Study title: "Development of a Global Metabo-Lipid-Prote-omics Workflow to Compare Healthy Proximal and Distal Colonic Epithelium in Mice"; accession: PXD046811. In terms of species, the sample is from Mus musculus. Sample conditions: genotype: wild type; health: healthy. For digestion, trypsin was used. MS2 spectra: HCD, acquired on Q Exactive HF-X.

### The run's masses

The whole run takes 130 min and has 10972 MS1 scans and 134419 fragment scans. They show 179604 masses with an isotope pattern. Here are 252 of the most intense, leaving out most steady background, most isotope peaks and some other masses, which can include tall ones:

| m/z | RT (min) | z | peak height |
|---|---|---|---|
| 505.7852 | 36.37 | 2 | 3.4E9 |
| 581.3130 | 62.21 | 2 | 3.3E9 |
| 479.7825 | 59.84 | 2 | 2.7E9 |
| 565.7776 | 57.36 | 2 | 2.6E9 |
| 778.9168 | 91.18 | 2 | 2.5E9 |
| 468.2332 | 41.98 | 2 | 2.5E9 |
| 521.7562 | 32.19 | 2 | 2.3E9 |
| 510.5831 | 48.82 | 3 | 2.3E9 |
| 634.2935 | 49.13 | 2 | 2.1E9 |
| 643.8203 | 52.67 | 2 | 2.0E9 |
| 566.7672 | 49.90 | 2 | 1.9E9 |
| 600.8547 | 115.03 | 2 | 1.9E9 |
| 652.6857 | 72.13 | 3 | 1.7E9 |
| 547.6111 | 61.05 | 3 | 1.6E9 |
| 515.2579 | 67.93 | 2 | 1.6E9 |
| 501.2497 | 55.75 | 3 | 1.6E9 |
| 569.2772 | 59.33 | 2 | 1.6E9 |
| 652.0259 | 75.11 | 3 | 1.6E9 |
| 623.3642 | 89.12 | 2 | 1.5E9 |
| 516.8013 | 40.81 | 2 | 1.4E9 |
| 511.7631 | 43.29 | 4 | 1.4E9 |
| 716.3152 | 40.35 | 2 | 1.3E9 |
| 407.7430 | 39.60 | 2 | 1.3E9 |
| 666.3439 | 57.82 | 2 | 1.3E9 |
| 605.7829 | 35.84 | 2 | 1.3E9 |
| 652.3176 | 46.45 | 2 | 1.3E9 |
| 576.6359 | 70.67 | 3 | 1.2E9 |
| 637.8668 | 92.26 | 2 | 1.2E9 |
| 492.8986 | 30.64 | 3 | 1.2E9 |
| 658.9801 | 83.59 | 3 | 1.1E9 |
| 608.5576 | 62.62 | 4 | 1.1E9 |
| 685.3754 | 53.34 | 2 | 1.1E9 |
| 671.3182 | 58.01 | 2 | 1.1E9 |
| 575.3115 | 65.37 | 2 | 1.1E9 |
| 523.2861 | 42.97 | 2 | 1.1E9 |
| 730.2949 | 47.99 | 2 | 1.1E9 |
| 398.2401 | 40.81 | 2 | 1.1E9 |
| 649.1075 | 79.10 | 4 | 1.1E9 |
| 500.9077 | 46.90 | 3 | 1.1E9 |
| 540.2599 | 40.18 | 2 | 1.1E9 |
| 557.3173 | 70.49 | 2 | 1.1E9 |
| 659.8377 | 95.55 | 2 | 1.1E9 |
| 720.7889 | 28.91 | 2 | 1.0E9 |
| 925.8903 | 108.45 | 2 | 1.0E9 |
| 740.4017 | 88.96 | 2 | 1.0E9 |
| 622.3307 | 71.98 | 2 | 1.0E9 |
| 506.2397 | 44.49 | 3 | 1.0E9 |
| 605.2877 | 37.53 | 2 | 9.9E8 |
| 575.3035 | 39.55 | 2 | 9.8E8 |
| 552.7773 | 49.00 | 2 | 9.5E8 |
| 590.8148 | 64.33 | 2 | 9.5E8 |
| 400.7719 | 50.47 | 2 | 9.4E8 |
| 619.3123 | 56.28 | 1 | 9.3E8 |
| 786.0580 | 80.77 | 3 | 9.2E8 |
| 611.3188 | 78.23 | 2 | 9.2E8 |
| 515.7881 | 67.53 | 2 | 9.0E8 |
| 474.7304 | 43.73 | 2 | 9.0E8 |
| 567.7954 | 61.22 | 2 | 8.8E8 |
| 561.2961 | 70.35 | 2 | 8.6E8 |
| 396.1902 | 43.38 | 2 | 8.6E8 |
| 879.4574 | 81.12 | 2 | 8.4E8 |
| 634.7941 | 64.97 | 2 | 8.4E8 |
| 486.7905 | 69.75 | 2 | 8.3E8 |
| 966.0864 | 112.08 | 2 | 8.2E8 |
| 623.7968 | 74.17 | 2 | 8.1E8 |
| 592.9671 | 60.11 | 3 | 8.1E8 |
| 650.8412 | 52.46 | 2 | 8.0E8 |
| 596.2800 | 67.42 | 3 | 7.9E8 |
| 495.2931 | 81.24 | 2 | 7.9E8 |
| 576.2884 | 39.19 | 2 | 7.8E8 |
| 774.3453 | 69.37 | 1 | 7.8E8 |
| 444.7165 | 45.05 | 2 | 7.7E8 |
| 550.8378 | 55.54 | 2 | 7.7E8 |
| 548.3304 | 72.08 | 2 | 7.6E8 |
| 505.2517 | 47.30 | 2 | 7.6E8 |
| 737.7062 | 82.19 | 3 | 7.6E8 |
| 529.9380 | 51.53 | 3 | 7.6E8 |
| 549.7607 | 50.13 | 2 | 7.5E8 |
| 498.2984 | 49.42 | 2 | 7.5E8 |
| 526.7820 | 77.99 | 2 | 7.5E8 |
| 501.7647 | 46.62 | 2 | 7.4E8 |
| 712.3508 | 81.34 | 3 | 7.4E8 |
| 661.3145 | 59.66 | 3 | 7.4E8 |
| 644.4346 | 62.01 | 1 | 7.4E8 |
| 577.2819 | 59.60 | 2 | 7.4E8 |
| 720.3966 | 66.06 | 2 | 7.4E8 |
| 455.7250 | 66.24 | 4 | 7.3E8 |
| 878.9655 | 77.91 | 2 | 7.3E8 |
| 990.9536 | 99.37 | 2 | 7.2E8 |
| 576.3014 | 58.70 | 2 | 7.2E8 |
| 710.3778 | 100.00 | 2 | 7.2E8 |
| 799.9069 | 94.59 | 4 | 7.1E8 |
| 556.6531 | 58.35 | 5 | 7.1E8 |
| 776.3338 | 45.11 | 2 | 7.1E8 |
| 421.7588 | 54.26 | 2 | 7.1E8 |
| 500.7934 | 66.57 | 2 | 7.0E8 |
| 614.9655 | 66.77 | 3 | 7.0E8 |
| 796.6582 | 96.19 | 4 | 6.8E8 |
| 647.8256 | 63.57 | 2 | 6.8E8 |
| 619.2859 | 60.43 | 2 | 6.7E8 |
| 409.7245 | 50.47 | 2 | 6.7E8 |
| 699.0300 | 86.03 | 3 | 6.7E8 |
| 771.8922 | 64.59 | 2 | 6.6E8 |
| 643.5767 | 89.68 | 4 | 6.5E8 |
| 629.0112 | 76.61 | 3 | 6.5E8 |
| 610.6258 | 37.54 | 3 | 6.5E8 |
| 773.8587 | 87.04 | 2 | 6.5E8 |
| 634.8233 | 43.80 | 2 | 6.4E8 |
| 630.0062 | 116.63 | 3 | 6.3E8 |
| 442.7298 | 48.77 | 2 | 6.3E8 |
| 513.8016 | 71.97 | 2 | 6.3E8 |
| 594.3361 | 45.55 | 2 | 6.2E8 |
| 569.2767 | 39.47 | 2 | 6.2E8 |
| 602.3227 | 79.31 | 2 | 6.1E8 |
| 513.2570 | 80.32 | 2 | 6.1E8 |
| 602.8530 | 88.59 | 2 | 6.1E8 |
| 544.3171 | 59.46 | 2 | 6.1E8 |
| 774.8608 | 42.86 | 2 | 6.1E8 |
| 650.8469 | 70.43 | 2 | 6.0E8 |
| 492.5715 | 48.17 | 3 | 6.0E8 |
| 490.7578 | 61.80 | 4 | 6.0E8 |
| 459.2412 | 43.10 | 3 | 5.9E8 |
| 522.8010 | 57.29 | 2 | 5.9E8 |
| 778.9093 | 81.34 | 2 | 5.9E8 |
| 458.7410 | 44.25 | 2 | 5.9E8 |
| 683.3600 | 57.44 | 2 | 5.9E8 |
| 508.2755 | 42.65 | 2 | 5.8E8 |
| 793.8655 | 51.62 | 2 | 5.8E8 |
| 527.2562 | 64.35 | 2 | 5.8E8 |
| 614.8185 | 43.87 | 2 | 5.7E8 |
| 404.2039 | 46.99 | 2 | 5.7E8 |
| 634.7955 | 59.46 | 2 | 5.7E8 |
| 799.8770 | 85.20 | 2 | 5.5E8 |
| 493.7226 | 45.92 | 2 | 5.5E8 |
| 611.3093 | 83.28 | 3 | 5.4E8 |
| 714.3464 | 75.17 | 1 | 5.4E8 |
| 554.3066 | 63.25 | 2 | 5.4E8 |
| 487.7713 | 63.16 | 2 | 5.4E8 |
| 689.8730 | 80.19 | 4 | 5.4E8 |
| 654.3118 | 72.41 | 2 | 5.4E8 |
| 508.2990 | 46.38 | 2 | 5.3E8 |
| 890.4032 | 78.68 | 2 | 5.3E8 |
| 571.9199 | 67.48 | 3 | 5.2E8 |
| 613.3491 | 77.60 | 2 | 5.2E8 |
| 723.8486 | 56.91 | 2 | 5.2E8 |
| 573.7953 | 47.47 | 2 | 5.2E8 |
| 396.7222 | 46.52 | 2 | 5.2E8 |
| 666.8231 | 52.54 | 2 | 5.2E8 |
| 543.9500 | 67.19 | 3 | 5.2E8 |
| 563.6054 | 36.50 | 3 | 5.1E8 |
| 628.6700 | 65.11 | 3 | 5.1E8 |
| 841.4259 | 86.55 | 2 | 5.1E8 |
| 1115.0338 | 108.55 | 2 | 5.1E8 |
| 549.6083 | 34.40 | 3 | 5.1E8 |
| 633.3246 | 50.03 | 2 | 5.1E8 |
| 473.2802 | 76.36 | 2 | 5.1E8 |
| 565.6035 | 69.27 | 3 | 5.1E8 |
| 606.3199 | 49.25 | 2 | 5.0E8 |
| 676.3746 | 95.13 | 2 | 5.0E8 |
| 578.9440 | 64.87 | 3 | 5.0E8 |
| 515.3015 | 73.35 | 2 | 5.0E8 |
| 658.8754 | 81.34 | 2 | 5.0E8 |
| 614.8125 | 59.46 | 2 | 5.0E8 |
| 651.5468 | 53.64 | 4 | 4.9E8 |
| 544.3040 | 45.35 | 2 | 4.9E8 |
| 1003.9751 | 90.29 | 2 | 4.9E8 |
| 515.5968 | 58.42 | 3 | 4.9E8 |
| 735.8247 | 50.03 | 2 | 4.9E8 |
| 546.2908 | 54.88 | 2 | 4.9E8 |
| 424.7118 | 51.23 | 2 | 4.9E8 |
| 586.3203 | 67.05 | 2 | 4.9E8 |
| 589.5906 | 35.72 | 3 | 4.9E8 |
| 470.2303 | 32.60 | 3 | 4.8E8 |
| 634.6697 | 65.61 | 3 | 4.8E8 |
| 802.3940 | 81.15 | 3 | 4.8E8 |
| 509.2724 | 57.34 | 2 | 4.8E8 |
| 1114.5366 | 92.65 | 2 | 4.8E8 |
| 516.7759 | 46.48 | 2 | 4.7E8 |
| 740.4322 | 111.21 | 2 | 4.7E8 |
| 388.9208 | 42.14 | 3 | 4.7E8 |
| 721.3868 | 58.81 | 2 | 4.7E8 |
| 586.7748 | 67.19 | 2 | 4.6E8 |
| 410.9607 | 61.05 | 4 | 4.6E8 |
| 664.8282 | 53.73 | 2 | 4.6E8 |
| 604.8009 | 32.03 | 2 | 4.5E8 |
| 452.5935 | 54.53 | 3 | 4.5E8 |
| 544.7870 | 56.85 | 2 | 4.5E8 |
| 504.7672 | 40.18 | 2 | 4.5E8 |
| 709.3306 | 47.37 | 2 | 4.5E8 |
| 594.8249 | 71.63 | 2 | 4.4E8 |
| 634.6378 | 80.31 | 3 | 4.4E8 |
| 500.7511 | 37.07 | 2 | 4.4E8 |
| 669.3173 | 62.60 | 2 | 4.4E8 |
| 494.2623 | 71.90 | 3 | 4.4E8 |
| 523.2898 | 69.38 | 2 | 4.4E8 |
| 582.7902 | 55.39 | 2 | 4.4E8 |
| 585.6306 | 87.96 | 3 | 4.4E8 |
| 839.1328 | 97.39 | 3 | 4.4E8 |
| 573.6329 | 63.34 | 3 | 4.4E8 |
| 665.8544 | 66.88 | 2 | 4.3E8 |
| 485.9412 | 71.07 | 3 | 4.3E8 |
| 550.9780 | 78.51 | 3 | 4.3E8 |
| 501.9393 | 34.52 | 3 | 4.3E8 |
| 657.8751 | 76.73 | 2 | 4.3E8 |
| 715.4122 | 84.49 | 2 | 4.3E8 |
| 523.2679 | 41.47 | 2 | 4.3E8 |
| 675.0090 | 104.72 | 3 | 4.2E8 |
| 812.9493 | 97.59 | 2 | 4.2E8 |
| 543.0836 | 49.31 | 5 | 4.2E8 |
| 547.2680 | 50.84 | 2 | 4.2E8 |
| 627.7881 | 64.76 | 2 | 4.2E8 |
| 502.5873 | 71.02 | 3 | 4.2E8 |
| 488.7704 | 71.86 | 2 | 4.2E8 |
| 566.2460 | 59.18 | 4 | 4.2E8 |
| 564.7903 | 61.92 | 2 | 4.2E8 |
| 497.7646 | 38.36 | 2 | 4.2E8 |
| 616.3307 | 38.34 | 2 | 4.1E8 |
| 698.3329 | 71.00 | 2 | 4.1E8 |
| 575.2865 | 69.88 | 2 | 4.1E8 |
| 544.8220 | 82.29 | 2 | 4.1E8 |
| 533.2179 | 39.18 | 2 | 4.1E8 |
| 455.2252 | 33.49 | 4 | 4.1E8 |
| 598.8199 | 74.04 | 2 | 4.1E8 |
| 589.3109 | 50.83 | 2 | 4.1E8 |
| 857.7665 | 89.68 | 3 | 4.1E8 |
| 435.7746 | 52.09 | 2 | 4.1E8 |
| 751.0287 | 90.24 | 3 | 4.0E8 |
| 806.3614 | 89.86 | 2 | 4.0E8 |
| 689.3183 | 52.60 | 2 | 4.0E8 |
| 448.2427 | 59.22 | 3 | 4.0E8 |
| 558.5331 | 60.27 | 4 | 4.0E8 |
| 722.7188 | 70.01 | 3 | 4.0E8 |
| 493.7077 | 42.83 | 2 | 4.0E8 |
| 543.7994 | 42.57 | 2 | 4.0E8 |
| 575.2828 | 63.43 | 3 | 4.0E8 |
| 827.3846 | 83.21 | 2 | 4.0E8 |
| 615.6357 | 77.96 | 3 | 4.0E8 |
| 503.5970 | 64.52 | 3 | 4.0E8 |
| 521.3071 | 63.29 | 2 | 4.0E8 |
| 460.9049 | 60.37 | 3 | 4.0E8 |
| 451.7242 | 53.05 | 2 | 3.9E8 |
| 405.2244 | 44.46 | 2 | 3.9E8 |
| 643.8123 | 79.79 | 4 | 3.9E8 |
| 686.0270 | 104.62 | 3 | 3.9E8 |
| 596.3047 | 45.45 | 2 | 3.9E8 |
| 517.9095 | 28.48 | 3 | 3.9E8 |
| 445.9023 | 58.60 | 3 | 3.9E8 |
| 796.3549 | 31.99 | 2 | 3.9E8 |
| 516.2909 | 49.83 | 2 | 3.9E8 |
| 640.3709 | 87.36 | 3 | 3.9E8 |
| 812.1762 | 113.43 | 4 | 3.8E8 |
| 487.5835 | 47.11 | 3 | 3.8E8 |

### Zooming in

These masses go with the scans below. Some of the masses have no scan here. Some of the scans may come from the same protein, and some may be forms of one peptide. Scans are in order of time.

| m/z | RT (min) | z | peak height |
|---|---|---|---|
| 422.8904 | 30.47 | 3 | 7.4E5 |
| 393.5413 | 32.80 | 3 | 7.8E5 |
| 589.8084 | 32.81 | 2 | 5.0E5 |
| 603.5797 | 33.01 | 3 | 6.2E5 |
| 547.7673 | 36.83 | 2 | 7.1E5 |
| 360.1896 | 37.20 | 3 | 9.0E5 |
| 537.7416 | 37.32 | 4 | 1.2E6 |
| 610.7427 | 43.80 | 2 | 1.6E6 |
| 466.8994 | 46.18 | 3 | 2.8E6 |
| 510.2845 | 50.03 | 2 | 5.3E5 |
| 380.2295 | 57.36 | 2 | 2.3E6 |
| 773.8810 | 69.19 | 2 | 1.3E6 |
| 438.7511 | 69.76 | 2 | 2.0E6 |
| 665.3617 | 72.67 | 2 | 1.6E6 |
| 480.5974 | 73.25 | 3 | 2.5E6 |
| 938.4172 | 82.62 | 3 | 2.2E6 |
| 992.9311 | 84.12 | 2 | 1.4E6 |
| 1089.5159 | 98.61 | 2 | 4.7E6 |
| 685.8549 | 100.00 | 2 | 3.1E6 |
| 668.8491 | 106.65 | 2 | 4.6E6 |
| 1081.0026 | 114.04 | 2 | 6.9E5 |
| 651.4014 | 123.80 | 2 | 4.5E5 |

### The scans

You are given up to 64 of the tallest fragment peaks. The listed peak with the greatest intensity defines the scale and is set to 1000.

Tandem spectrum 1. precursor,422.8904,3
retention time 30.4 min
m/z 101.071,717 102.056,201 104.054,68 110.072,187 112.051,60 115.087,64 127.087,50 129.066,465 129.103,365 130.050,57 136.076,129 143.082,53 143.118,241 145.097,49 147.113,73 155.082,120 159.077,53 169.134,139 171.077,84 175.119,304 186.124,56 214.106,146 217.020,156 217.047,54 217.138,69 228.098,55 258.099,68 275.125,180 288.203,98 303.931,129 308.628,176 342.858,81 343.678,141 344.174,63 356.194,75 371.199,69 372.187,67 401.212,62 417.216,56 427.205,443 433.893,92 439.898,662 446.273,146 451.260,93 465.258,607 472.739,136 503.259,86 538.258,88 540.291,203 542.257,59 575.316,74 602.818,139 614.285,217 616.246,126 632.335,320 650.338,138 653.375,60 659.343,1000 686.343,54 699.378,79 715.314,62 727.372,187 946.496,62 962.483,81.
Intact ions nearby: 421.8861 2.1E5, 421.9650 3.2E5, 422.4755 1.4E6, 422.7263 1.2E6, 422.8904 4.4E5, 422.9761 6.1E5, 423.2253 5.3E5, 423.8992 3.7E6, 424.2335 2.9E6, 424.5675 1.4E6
Candidate: EREAQLIHDR
ID confidence: 0.90
Could also be: none
Peak annotations: 101.071 = imm. Q | 102.056 = a1+ | 110.072 = imm. H | 175.119 = y1+ | 214.106 = y3++ | 417.216 = p-NH3+++ | 427.205 = y3+ | 538.258 = b9-NH3++ | 540.291 = y4+ | 614.285 = b5+ | 653.375 = y5+ | 699.378 = a6+ | 727.372 = b6+

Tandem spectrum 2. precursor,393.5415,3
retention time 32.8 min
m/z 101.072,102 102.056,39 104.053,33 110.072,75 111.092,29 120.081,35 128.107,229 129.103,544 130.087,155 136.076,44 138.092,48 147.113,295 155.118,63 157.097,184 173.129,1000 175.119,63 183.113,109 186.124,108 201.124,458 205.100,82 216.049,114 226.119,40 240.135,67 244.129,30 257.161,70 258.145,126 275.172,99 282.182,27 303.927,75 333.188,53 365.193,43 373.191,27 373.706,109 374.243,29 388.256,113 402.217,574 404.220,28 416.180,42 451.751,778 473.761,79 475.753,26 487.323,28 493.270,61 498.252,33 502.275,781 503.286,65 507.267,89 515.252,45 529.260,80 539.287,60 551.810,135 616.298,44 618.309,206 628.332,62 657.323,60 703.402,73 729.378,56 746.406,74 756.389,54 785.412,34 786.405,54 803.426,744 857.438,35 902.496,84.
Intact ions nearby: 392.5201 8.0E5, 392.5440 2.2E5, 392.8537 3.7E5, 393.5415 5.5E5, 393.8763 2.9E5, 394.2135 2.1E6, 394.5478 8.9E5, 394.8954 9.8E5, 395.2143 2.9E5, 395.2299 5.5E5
Candidate: TMDKSELVQK
ID confidence: 0.90
Could also be: none
Peak annotations: 101.072 = imm. Q | 102.056 = imm. E | 104.053 = imm. M | 129.103 = y1-H2O+ | 130.087 = y1-NH3+ | 138.092 = y2++ | 147.113 = y1+ | 205.100 = a2+ | 257.161 = y2-H2O+ | 258.145 = y2-NH3+ | 275.172 = y2+ | 374.243 = y3+ | 473.761 = y8++ | 487.323 = y4+ | 539.287 = y9++ | 703.402 = y6+

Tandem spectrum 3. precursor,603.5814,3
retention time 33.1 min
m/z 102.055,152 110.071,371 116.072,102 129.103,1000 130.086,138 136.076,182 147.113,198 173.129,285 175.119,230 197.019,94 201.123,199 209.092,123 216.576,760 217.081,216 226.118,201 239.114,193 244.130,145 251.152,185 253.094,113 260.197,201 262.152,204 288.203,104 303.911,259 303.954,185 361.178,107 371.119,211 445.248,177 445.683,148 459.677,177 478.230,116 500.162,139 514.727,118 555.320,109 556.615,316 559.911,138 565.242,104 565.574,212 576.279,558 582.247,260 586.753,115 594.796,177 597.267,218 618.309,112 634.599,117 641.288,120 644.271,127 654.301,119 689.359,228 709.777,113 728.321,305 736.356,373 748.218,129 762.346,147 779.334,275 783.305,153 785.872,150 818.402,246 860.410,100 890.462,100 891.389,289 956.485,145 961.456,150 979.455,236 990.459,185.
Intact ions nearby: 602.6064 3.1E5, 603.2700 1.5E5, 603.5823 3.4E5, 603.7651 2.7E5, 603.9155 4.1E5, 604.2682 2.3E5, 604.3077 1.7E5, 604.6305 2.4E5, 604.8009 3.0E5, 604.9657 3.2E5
Candidate: DKM[Oxidation]MN[Deamidated]GSHYSYSESR
ID confidence: 0.50
Could also be: DKMM[Oxidation]N[Deamidated]GSHYSYSESR (0.50)
The peaks do not settle the modification site.
Peak annotations (top candidate): 102.055 = imm. E | 110.071 = imm. H | 136.076 = imm. Y | 175.119 = y1+ | 226.118 = b2-H2O+ | 244.130 = b2+ | 253.094 = b4-NH3++ | 262.152 = y2+ | 459.677 = b8++ | 478.230 = y4+ | 514.727 = y8++ | 565.242 = y14+++ | 582.247 = p-CH4SO+++ | 586.753 = y10++ | 641.288 = y5+ | 644.271 = y11++ | 709.777 = b12++ | 728.321 = y6+ | 783.305 = y13++ | 891.389 = y7+

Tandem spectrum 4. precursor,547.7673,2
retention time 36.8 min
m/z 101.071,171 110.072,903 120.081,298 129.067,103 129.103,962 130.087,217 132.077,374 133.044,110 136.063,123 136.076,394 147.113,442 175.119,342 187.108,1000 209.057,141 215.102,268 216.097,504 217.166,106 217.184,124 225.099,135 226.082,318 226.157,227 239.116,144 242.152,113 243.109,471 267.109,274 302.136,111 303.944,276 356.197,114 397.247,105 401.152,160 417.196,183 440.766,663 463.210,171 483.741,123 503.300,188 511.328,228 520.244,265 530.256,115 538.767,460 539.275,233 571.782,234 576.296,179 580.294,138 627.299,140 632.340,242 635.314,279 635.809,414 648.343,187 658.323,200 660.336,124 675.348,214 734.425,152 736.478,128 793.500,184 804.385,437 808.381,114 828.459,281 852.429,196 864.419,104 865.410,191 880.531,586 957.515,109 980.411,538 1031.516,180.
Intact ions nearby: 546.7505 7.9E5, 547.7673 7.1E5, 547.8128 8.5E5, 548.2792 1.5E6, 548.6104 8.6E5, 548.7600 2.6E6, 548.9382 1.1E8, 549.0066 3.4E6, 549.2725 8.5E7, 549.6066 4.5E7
Candidate: QNGYESLQR
ID confidence: 0.99
Could also be: none
Peak annotations: 101.071 = a1+ | 136.076 = imm. Y | 175.119 = y1+ | 225.099 = b2-H2O+ | 226.082 = b2-NH3+ | 243.109 = b2+ | 483.741 = y8++ | 503.300 = y4+ | 538.767 = p-H2O++ | 632.340 = y5+ | 852.429 = y7+

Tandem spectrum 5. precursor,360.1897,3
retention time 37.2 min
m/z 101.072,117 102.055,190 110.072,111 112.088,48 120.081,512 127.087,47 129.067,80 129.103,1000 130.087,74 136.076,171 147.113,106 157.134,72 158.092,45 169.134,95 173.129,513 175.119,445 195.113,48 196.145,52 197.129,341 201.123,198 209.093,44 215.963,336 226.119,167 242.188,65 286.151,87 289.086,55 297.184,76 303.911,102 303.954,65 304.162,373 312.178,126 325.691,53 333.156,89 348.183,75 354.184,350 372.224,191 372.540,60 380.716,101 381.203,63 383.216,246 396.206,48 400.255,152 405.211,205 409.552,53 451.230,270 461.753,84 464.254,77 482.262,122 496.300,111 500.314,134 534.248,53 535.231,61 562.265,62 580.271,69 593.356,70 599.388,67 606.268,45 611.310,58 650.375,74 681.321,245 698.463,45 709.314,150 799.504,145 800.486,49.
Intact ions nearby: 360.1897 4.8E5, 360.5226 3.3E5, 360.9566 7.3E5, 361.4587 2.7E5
Candidate: QLKEEFER
ID confidence: 0.99
Could also be: none
Peak annotations: 101.072 = a1+ | 102.055 = imm. E | 112.088 = imm. R-NH3 | 120.081 = imm. F | 158.092 = y1-NH3+ | 175.119 = y1+ | 226.119 = y3++ | 286.151 = y2-H2O+ | 304.162 = y2+ | 354.184 = p-H2O+++ | 451.230 = y3+ | 482.262 = b4-NH3+ | 562.265 = y4-H2O+ | 580.271 = y4+ | 611.310 = b5-NH3+ | 709.314 = y5+

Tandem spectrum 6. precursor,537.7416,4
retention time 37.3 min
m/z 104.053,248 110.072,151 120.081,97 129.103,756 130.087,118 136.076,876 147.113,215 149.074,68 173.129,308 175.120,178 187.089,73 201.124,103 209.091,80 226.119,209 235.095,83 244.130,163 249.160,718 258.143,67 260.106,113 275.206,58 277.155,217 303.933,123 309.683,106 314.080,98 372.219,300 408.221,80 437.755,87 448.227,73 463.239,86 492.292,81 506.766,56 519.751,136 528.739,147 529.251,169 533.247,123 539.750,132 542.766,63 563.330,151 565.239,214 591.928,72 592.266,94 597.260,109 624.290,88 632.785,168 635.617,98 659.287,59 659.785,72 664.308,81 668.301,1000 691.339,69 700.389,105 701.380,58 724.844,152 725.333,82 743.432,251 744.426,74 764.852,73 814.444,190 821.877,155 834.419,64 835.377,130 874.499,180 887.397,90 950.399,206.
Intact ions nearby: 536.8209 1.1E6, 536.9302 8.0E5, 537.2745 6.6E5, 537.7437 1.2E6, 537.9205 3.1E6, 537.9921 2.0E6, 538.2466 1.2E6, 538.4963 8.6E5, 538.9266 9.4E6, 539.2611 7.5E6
Candidate: DKMMNGSHYSYSESRVEK
ID confidence: 0.99
Could also be: none
Peak annotations: 104.053 = imm. M | 110.072 = imm. H | 129.103 = y1-H2O+ | 130.087 = y1-NH3+ | 136.076 = imm. Y | 147.113 = y1+ | 226.119 = b2-H2O+ | 244.130 = b2+ | 258.143 = y2-H2O+ | 309.683 = y5++ | 533.247 = p-H2O++++ | 542.766 = y9++ | 591.928 = y15+++ | 592.266 = y15+++ isotope | 624.290 = y10++ | 635.617 = y16+++ | 764.852 = y13++ | 821.877 = y14++ | 834.419 = y7+ | 887.397 = y15++
Likely co-fragmented peptide: YLAADKDGNVTC[Carbamidomethyl]ER [z=3] - 175.120 = y1+ | 277.155 = b2+ | 565.239 = y4+ | 664.308 = y5+ | 835.377 = y7+ | 950.399 = y8+

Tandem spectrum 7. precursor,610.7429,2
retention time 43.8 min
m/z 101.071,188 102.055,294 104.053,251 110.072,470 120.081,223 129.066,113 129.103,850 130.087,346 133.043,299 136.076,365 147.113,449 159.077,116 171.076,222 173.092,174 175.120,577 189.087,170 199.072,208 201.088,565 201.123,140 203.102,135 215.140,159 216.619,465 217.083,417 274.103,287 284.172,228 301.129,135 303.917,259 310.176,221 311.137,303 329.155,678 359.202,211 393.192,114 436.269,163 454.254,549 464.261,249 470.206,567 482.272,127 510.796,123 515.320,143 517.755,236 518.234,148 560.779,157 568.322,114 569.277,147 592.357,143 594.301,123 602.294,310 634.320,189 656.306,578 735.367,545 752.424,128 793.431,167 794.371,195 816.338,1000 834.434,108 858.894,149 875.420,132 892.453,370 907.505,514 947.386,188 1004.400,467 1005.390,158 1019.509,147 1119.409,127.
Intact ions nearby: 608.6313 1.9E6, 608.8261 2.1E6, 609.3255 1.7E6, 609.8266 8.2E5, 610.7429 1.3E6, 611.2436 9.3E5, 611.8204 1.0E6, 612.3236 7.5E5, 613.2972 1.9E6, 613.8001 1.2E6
Candidate: TN[Deamidated]GMC[Carbamidomethyl]SVC[Carbamidomethyl]YK
ID confidence: 0.99
Could also be: none
Peak annotations: 104.053 = imm. M | 129.103 = y1-H2O+ | 130.087 = y1-NH3+ | 133.043 = imm. C(cam) | 136.076 = imm. Y | 147.113 = y1+ | 189.087 = a2+ | 199.072 = b2-H2O+ | 217.083 = b2+ | 274.103 = b3+ | 310.176 = y2+ | 470.206 = y3+ | 569.277 = y4+ | 656.306 = y5+ | 816.338 = y6+ | 947.386 = y7+ | 1004.400 = y8+

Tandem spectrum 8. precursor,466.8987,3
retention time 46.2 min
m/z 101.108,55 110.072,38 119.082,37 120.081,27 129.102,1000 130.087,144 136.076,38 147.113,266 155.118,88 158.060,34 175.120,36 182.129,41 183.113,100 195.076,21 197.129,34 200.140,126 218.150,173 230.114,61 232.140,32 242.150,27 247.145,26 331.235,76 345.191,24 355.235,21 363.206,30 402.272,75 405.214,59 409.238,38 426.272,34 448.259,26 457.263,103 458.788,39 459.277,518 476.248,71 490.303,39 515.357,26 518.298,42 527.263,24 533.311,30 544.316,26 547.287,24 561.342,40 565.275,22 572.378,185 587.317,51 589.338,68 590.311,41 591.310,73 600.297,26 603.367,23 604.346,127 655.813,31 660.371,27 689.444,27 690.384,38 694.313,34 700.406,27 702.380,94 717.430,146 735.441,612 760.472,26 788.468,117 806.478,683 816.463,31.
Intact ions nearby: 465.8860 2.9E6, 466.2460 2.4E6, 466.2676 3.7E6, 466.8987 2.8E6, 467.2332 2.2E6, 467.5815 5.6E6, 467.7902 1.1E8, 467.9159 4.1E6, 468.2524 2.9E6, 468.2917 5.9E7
Candidate: AQEQSDHALMLR
ID confidence: 0.60
Could also be: none
Peak annotations: 110.072 = imm. H | 175.120 = y1+ | 527.263 = y9-NH3++ | 600.297 = y10++ | 603.367 = y5+ | 655.813 = y11-NH3++
Likely co-fragmented peptide: KAYGLALAK [z=2] - 147.113 = y1+ | 200.140 = b2+ | 218.150 = y2+ | 331.235 = y3+ | 363.206 = b3+ | 402.272 = y4+ | 515.357 = y5+ | 533.311 = b5+ | 572.378 = y6+ | 604.346 = b6+ | 717.430 = b7+ | 735.441 = y7+ | 788.468 = b8+ | 806.478 = y8+

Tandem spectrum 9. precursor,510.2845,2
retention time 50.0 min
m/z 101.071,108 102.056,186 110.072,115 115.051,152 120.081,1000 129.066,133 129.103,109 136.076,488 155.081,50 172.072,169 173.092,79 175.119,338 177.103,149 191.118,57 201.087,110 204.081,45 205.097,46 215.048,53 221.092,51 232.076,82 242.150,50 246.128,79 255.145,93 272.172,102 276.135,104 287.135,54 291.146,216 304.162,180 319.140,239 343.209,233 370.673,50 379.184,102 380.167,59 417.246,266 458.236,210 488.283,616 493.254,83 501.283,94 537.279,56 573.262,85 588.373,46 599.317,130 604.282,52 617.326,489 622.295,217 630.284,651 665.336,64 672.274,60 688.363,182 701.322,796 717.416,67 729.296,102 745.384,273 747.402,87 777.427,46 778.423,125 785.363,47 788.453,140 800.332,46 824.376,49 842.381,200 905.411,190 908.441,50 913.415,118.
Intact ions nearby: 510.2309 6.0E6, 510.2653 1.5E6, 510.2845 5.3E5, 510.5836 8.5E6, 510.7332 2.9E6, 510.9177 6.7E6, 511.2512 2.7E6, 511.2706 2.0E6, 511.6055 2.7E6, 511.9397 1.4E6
Candidate: QLLQYQAR
ID confidence: 0.90
Could also be: none
Peak annotations: 101.071 = a1+ | 136.076 = imm. Y | 175.119 = y1+ | 242.150 = b2+ | 501.283 = p-H2O++ | 537.279 = y4+ | 665.336 = y5+ | 778.423 = y6+
Likely co-fragmented peptide: IGGHGAEYGAEALER [z=3] - 304.162 = y2+ | 417.246 = y3+ | 488.283 = y4+ | 493.254 = b6+ | 617.326 = y5+ | 622.295 = b7+ | 688.363 = y6+ | 745.384 = y7+ | 785.363 = b8+ | 842.381 = b9+ | 913.415 = b10+

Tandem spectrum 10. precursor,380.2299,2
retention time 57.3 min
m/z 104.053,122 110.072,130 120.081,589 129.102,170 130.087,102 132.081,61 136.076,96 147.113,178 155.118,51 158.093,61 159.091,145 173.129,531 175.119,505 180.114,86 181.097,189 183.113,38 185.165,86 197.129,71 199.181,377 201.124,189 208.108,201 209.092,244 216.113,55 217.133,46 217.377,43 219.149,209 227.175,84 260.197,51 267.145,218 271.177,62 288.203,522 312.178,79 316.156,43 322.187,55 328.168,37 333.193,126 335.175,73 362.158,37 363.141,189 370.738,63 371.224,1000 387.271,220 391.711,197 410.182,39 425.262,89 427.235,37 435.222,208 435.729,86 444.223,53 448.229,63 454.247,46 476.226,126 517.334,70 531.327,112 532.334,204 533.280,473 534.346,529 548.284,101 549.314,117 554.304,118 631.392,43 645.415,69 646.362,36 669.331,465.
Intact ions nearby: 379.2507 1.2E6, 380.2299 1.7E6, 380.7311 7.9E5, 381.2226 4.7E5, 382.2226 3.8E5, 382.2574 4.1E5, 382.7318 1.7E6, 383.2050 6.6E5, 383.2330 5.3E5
Candidate: unknown

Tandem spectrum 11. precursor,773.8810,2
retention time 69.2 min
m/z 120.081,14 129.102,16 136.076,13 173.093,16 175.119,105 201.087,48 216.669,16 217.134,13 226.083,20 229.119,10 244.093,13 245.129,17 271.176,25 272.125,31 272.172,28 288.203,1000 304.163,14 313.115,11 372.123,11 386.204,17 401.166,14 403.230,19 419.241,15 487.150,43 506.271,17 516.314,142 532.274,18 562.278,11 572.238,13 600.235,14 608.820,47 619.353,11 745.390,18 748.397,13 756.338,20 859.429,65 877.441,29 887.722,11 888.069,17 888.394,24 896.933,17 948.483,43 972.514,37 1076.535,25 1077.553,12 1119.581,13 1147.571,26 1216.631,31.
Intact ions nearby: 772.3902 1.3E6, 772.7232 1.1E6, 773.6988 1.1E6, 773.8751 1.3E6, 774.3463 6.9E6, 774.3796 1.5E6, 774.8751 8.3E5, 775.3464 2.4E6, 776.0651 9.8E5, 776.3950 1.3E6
Candidate: ENSPFINNVEVER
ID confidence: 0.99
Could also be: none
Peak annotations: 120.081 = imm. F | 175.119 = y1+ | 226.083 = b2-H2O+ | 244.093 = b2+ | 304.163 = y2+ | 313.115 = b3-H2O+ | 386.204 = y3-NH3+ | 403.230 = y3+ | 532.274 = y4+ | 608.820 = y10++ | 745.390 = y6+ | 859.429 = y7+ | 972.514 = y8+ | 1119.581 = y9+ | 1216.631 = y10+

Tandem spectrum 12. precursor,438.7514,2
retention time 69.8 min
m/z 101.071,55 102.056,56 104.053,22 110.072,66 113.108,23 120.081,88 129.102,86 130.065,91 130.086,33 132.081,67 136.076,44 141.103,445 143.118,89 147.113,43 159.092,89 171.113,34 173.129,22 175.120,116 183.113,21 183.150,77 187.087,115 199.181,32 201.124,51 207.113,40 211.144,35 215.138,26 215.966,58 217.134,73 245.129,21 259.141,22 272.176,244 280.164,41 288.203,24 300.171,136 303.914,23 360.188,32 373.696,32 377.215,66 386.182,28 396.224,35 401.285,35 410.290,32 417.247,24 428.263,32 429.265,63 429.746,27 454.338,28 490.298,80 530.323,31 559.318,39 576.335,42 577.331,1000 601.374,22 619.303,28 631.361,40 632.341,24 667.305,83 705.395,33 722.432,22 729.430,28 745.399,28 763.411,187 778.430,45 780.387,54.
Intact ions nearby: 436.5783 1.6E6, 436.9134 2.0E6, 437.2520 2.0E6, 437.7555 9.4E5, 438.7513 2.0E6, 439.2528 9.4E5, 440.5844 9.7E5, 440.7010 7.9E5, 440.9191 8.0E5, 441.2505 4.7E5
Candidate: LWSLTTR
ID confidence: 0.99
Could also be: none
Peak annotations: 159.092 = imm. W | 173.129 = int. SL-CO | 175.120 = y1+ | 183.113 = int. SL-H2O | 201.124 = int. SL | 215.138 = int. LT | 259.141 = y2-NH3+ | 272.176 = a2+ | 280.164 = y5-H2O++ | 300.171 = b2+ | 360.188 = y3-NH3+ | 373.696 = y6-NH3++ | 377.215 = y3+ | 429.746 = p-H2O++ | 490.298 = y4+ | 559.318 = y5-H2O+ | 577.331 = y5+ | 745.399 = y6-H2O+ | 763.411 = y6+

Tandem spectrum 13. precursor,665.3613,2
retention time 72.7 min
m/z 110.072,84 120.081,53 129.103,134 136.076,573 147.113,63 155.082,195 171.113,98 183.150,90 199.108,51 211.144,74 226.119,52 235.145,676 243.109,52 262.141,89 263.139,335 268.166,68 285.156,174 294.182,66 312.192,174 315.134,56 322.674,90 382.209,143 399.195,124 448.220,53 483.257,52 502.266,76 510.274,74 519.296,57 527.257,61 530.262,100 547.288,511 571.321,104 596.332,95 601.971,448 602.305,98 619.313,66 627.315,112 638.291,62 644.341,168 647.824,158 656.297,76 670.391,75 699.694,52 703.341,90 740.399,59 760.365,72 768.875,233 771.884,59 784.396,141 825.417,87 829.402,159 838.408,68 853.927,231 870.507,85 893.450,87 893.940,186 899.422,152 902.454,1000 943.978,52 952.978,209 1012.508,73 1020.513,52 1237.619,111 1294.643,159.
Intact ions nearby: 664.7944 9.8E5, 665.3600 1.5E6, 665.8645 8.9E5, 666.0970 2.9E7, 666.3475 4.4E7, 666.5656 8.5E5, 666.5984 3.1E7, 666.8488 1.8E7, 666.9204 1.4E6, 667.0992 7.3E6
Candidate: PTNFTVVPVEAR
ID confidence: 0.75
Could also be: none
Peak annotations: 120.081 = imm. F | 171.113 = a2+ | 199.108 = b2+ | 285.156 = a3+ | 571.321 = y5+ | 670.391 = y6+ | 870.507 = y8+

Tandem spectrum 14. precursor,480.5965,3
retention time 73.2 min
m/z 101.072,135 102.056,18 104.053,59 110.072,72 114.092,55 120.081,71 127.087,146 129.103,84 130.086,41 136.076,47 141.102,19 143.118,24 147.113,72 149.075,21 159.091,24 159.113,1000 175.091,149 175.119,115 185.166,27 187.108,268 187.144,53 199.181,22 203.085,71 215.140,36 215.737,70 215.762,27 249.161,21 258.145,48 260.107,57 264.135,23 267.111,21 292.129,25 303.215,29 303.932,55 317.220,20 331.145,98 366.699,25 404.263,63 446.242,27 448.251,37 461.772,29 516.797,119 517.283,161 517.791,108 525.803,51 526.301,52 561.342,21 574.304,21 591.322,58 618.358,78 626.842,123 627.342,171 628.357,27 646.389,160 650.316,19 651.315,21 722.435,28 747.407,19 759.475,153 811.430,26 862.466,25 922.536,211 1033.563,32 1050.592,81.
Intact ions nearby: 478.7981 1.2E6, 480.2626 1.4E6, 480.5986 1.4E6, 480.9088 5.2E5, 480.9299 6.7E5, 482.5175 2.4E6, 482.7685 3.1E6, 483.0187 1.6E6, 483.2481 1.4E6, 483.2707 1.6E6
Candidate: SVAMQYLELTKR with an M+1 precursor
ID confidence: 0.90
Could also be: M[Oxidation]KNQYLSWLIK (0.05)
More than one sequence is compatible with the scan.
Peak annotations (top candidate): 101.072 = imm. Q | 102.056 = imm. E | 104.053 = imm. M | 136.076 = imm. Y | 159.113 = a2+ | 175.091 = int. AM-CO | 175.119 = y1+ | 187.108 = b2+ | 187.144 = int. LT-CO | 203.085 = int. AM | 215.140 = int. LT | 258.145 = b3+ | 260.107 = int. MQ | 264.135 = int. QY-CO | 292.129 = int. QY | 303.215 = y2+ | 331.145 = int. AMQ | 404.263 = y3+ | 461.772 = y7++ | 516.797 = y8-H2O++ | 517.283 = y8-NH3++ | 525.803 = y8++ | 526.301 = y8++ isotope | 591.322 = y9++ | 626.842 = y10++ | 627.342 = y10++ isotope | 646.389 = y5+ | 759.475 = y6+ | 922.536 = y7+ | 1033.563 = y8-NH3+ | 1050.592 = y8+

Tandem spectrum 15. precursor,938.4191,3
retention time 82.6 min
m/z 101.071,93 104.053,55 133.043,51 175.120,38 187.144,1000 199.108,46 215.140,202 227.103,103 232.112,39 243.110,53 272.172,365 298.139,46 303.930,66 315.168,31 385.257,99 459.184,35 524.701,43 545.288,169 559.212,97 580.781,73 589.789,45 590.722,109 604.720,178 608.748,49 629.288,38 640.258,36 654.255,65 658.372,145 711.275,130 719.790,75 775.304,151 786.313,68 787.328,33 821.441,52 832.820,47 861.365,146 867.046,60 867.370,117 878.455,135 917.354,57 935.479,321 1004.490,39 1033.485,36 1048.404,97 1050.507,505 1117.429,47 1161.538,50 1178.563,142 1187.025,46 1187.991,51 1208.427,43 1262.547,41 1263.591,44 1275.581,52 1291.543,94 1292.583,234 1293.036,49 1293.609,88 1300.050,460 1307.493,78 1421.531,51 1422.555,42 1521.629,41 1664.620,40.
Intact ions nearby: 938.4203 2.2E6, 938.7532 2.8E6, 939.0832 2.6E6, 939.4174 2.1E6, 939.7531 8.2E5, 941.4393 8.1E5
Candidate: TIPEAC[Carbamidomethyl]RGDMMC[Carbamidomethyl]VNQN[Deamidated]GGYLC[Carbamidomethyl]IPR
ID confidence: 0.99
Could also be: none
Peak annotations: 101.071 = imm. Q | 104.053 = imm. M | 133.043 = imm. C(cam) | 175.120 = y1+ | 187.144 = a2+ | 199.108 = int. PE-CO | 215.140 = b2+ | 227.103 = int. PE | 243.110 = int. NQ | 272.172 = y2+ | 298.139 = int. PEA | 385.257 = y3+ | 545.288 = y4+ | 589.789 = y10++ | 658.372 = y5+ | 821.441 = y6+ | 878.455 = y7+ | 935.479 = y8+ | 1033.485 = y9-NH3+ | 1050.507 = y9+ | 1161.538 = y10-NH3+ | 1178.563 = y10+ | 1187.025 = y20++ | 1262.547 = b11+ | 1275.581 = y11-NH3+ | 1291.543 = y22-NH3++ | 1300.050 = y22++ | 1422.555 = b12+ | 1521.629 = b13+

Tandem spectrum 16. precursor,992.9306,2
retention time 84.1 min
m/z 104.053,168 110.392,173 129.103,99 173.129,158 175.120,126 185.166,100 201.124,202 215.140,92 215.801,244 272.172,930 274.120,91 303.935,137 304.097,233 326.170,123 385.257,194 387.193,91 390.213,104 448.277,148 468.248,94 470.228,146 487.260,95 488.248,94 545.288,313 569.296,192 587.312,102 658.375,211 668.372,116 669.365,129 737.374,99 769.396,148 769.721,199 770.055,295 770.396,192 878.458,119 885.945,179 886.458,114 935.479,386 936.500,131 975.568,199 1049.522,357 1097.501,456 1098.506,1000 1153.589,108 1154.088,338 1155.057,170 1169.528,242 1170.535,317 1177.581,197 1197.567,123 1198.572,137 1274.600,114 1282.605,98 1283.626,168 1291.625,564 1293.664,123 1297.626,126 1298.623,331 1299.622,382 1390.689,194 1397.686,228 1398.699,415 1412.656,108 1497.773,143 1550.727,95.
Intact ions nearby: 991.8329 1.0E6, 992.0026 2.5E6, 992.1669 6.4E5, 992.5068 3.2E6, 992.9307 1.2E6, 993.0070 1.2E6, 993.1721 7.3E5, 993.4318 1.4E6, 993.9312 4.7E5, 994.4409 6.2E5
Compared with scan 15, the neutral mass is about 828.39 Da lighter. The peaks in common include scan 15's y1+, y2+, y3+, y4+, y5+, y7+ and y8+.
Candidate: GDMMC[Carbamidomethyl]VNQNGGYLC[Carbamidomethyl]IPR
ID confidence: 0.99
Could also be: none
Peak annotations: 104.053 = imm. M | 175.120 = y1+ | 272.172 = y2+ | 304.097 = b3+ | 385.257 = y3+ | 468.248 = y8++ | 545.288 = y4+ | 658.375 = y5+ | 878.458 = y7+ | 935.479 = y8+ | 1049.522 = y9+ | 1177.581 = y10+ | 1274.600 = y11-NH3+ | 1291.625 = y11+ | 1390.689 = y12+ | 1550.727 = y13+

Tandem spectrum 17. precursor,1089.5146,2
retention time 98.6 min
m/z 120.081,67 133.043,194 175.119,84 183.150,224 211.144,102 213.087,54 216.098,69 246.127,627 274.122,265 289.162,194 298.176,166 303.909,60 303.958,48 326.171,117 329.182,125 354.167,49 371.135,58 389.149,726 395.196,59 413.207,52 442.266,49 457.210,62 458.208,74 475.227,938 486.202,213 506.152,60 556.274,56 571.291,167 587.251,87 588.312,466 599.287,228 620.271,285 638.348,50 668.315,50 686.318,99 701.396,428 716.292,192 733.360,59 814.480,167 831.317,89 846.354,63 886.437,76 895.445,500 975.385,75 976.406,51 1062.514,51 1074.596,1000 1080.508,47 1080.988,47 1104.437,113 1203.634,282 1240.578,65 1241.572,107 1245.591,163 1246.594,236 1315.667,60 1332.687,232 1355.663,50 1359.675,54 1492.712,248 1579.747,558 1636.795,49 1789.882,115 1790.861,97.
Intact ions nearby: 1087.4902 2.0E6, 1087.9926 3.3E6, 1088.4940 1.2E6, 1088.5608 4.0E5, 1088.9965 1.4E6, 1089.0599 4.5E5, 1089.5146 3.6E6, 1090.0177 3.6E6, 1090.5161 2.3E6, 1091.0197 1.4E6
Candidate: C[Carbamidomethyl]IDPISC[Carbamidomethyl]EEPYLLIGENR
ID confidence: 0.99
Could also be: none
Peak annotations: 133.043 = a1+ | 175.119 = y1+ | 183.150 = int. PI-CO | 211.144 = int. PI | 213.087 = int. DP | 246.127 = a2+ | 274.122 = b2+ | 289.162 = y2+ | 298.176 = int. PIS | 326.171 = int. IDP | 371.135 = b3-H2O+ | 389.149 = b3+ | 413.207 = int. DPIS | 458.208 = a4+ | 475.227 = y4+ | 486.202 = b4+ | 506.152 = int. SC[Carbamidomethyl]EE | 571.291 = a5+ | 587.251 = int. PISC[Carbamidomethyl]E | 588.312 = y5+ | 599.287 = b5+ | 686.318 = b6+ | 701.396 = y6+ | 716.292 = int. PISC[Carbamidomethyl]EE | 814.480 = y7+ | 846.354 = b7+ | 886.437 = y15-H2O++ | 895.445 = y15++ | 975.385 = b8+ | 1074.596 = y9+ | 1080.508 = p-H2O++ | 1104.437 = b9+ | 1203.634 = y10+ | 1315.667 = y11-NH3+ | 1332.687 = y11+ | 1492.712 = y12+ | 1579.747 = y13+ | 1789.882 = y15+

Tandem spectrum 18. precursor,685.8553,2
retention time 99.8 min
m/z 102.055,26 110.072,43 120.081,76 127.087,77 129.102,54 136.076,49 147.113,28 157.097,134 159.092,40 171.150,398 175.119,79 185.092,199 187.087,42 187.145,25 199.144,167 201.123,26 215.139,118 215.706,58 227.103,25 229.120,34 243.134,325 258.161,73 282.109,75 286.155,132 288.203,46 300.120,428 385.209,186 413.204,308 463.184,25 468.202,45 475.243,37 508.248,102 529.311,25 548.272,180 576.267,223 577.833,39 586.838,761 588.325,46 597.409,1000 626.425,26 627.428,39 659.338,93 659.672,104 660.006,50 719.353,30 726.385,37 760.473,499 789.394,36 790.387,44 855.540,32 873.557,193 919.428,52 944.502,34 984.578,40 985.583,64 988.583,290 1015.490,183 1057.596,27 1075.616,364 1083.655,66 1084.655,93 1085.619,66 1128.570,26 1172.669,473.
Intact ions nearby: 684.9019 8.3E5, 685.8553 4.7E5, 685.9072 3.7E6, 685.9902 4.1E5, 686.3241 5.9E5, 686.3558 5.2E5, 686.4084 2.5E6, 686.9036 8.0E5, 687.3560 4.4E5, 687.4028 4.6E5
Candidate: IEIPEYFNFAK
ID confidence: 0.90
Could also be: none
Peak annotations: 102.055 = imm. E | 120.081 = imm. F | 129.102 = y1-H2O+ | 136.076 = imm. Y | 147.113 = y1+ | 201.123 = y2-NH3+ | 215.139 = a2+ | 243.134 = b2+ | 508.248 = y8++ | 789.394 = y6+ | 1015.490 = y8+ | 1128.570 = y9+
Likely co-fragmented peptide: VVPSDLYPLVLR [z=2] - 175.119 = y1+ | 199.144 = b2+ | 288.203 = y2+ | 597.409 = y5+ | 760.473 = y6+ | 873.557 = y7+ | 988.583 = y8+ | 1075.616 = y9+ | 1172.669 = y10+

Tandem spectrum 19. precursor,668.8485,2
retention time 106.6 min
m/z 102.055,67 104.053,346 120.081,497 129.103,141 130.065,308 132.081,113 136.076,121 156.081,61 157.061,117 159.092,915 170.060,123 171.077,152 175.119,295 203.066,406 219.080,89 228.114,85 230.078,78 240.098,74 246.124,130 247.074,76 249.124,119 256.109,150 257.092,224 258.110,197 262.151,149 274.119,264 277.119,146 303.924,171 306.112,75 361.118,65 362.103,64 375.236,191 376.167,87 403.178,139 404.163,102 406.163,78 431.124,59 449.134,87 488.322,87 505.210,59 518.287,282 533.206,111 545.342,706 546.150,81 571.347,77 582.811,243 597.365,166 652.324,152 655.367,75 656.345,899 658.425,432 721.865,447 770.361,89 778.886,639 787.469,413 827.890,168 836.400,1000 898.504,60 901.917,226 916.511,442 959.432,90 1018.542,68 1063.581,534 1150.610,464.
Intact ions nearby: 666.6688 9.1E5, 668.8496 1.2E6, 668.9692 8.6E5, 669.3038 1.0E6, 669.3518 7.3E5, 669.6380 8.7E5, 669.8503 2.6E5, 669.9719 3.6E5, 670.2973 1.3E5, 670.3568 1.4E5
Candidate: WSFEELGLLSR
ID confidence: 0.99
Could also be: none
Peak annotations: 102.055 = imm. E | 120.081 = imm. F | 159.092 = imm. W | 175.119 = y1+ | 246.124 = a2+ | 249.124 = int. FE-CO | 256.109 = b2-H2O+ | 262.151 = y2+ | 274.119 = b2+ | 277.119 = int. FE | 375.236 = y3+ | 403.178 = b3-H2O+ | 406.163 = int. FEE | 488.322 = y4+ | 545.342 = y5+ | 658.425 = y6+ | 787.469 = y7+ | 898.504 = y8-H2O+ | 916.511 = y8+ | 1063.581 = y9+ | 1150.610 = y10+

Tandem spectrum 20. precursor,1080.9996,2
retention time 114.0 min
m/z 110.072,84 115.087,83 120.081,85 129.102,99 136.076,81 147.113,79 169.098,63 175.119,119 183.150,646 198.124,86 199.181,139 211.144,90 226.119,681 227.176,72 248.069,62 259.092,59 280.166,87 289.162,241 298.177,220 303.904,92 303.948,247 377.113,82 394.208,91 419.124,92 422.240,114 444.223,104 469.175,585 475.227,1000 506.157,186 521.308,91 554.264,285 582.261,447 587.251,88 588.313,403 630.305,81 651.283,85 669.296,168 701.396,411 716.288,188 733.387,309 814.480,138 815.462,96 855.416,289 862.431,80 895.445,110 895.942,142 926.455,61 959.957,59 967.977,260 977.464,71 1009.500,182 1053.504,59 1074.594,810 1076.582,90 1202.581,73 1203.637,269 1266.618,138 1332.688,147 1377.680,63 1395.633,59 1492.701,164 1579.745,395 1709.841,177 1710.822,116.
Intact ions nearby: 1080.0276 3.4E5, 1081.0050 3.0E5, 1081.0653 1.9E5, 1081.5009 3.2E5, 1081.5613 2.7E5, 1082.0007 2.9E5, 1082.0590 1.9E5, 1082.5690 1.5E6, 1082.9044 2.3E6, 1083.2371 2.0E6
Relative to scan 17, this peptide measures about 17.03 Da lighter. Shared peaks include that scan's y6+, y7+, y9+, y10+, y11+, y12+, y13+ and y15++. Shifted by that mass: scan 17's b4+ to 469.175, b5+ to 582.261, b6+ to 669.296.
Candidate: C[Pyro-carbamidomethyl]IDPISC[Carbamidomethyl]EEPYLLIGENR
ID confidence: 0.85
Could also be: none
Peak annotations: 136.076 = imm. Y | 175.119 = y1+ | 183.150 = int. PI-CO | 199.181 = int. LL-CO | 211.144 = int. PI | 227.176 = int. LL | 248.069 = int. SC[Carbamidomethyl] | 259.092 = int. EE | 280.166 = int. PIS-H2O | 289.162 = y2+ | 298.177 = int. PIS | 377.113 = int. SC[Carbamidomethyl]E | 419.124 = int. C[Carbamidomethyl]EE | 469.175 = b4+ | 475.227 = y4+ | 506.157 = int. SC[Carbamidomethyl]EE | 554.264 = a5+ | 582.261 = b5+ | 587.251 = int. PISC[Carbamidomethyl]E | 588.313 = y5+ | 651.283 = b6-H2O+ | 669.296 = b6+ | 701.396 = y6+ | 814.480 = y7+ | 895.445 = y15++ | 895.942 = y15++ isotope | 1009.500 = y17++ | 1074.594 = y9+ | 1203.637 = y10+ | 1332.688 = y11+ | 1492.701 = y12+ | 1579.745 = y13+

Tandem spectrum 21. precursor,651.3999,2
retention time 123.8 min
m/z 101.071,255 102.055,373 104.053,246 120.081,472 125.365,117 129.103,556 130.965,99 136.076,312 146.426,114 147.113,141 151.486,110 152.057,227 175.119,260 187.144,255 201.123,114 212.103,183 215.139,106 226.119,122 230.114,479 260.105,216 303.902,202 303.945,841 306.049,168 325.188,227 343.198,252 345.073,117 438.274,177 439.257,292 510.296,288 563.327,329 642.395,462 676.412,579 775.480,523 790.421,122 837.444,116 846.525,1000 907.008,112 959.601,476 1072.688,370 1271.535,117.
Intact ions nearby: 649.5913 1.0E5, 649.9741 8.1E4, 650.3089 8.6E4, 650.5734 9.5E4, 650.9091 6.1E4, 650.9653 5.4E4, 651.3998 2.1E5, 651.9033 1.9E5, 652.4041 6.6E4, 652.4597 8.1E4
Candidate: QTLLAVLQFLR
ID confidence: 0.99
Could also be: none
Peak annotations: 101.071 = a1+ | 120.081 = imm. F | 175.119 = y1+ | 187.144 = int. TL-CO | 212.103 = b2-H2O+ | 215.139 = int. TL | 230.114 = b2+ | 325.188 = b3-H2O+ | 343.198 = b3+ | 438.274 = b4-H2O+ | 439.257 = b4-NH3+ | 510.296 = b5-NH3+ | 563.327 = y4+ | 642.395 = p-H2O++ | 676.412 = y5+ | 775.480 = y6+ | 846.525 = y7+ | 959.601 = y8+ | 1072.688 = y9+

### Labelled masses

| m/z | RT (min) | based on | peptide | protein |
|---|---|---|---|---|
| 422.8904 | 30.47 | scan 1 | EREAQLIHDR | Slc12a7 |
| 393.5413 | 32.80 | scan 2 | TMDKSELVQK | Ywhab |
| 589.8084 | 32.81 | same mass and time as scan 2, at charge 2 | TMDKSELVQK | Ywhab |
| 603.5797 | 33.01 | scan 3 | DKM[Oxidation]MN[Deamidated]GSHYSYSESR (site uncertain) | Park7 |
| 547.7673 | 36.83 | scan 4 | QNGYESLQR | Crlf3 |
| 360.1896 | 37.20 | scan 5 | QLKEEFER | Gcc1 |
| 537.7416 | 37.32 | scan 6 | DKMMNGSHYSYSESRVEK | Park7 |
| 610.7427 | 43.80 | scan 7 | TN[Deamidated]GMC[Carbamidomethyl]SVC[Carbamidomethyl]YK | Zfand6 (or a close relative) |
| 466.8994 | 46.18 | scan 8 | AQEQSDHALMLR (uncertain) | Gcc1, if the peptide is right |
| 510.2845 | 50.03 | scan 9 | QLLQYQAR | Gcc1 |
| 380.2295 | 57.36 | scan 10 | unknown | - |
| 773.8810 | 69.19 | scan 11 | ENSPFINNVEVER | Slc12a7 |
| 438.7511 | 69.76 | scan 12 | LWSLTTR | Lars2 |
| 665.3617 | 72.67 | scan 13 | PTNFTVVPVEAR (uncertain) | Slc12a7, if the peptide is right |
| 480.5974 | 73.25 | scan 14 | SVAMQYLELTKR with an M+1 precursor | Vwa8 |
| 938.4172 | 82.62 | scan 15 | TIPEAC[Carbamidomethyl]RGDMMC[Carbamidomethyl]VNQN[Deamidated]GGYLC[Carbamidomethyl]IPR | Fbln5 |
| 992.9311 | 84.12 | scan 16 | GDMMC[Carbamidomethyl]VNQNGGYLC[Carbamidomethyl]IPR | Fbln5 |
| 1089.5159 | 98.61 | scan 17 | C[Carbamidomethyl]IDPISC[Carbamidomethyl]EEPYLLIGENR | Fbln5 |
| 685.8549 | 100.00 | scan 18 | IEIPEYFNFAK | Acsm3 |
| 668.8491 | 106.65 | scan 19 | WSFEELGLLSR | Acsm3 |
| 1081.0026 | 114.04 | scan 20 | C[Pyro-carbamidomethyl]IDPISC[Carbamidomethyl]EEPYLLIGENR | Fbln5 |
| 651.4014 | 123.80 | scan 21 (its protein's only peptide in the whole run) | QTLLAVLQFLR | Taf5 (rests on one peptide) |

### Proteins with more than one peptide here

- Scans 1 and 11: 2 peptides of Solute carrier family 12 member 7 (Slc12a7, Q9WVL3). These scans cover residues 48-60 and 947-956 of its 1083 residues. Scan 13 may belong here too.
- Scans 3 and 6: 2 peptides of Parkinson disease protein 7 homolog (Park7, Q99LX0). These scans cover residues 131-148 of its 189 residues.
- Scans 5 and 9: 2 peptides of GRIP and coiled-coil domain-containing protein 1 (Gcc1, Q9D4H2). These scans cover residues 27-34 and 487-494 of its 778 residues. Scan 8 may belong here too.
- Scans 15, 16, 17 and 20: 3 peptides of Fibulin-5 (Fbln5, Q9WVH9). These scans cover residues 48-71 and 314-331 of its 448 residues.
- Scans 18 and 19: 2 peptides of Acyl-coenzyme A synthetase ACSM3, mitochondrial (Acsm3, Q3UNX5). These scans cover residues 46-56 and 89-99 of its 580 residues.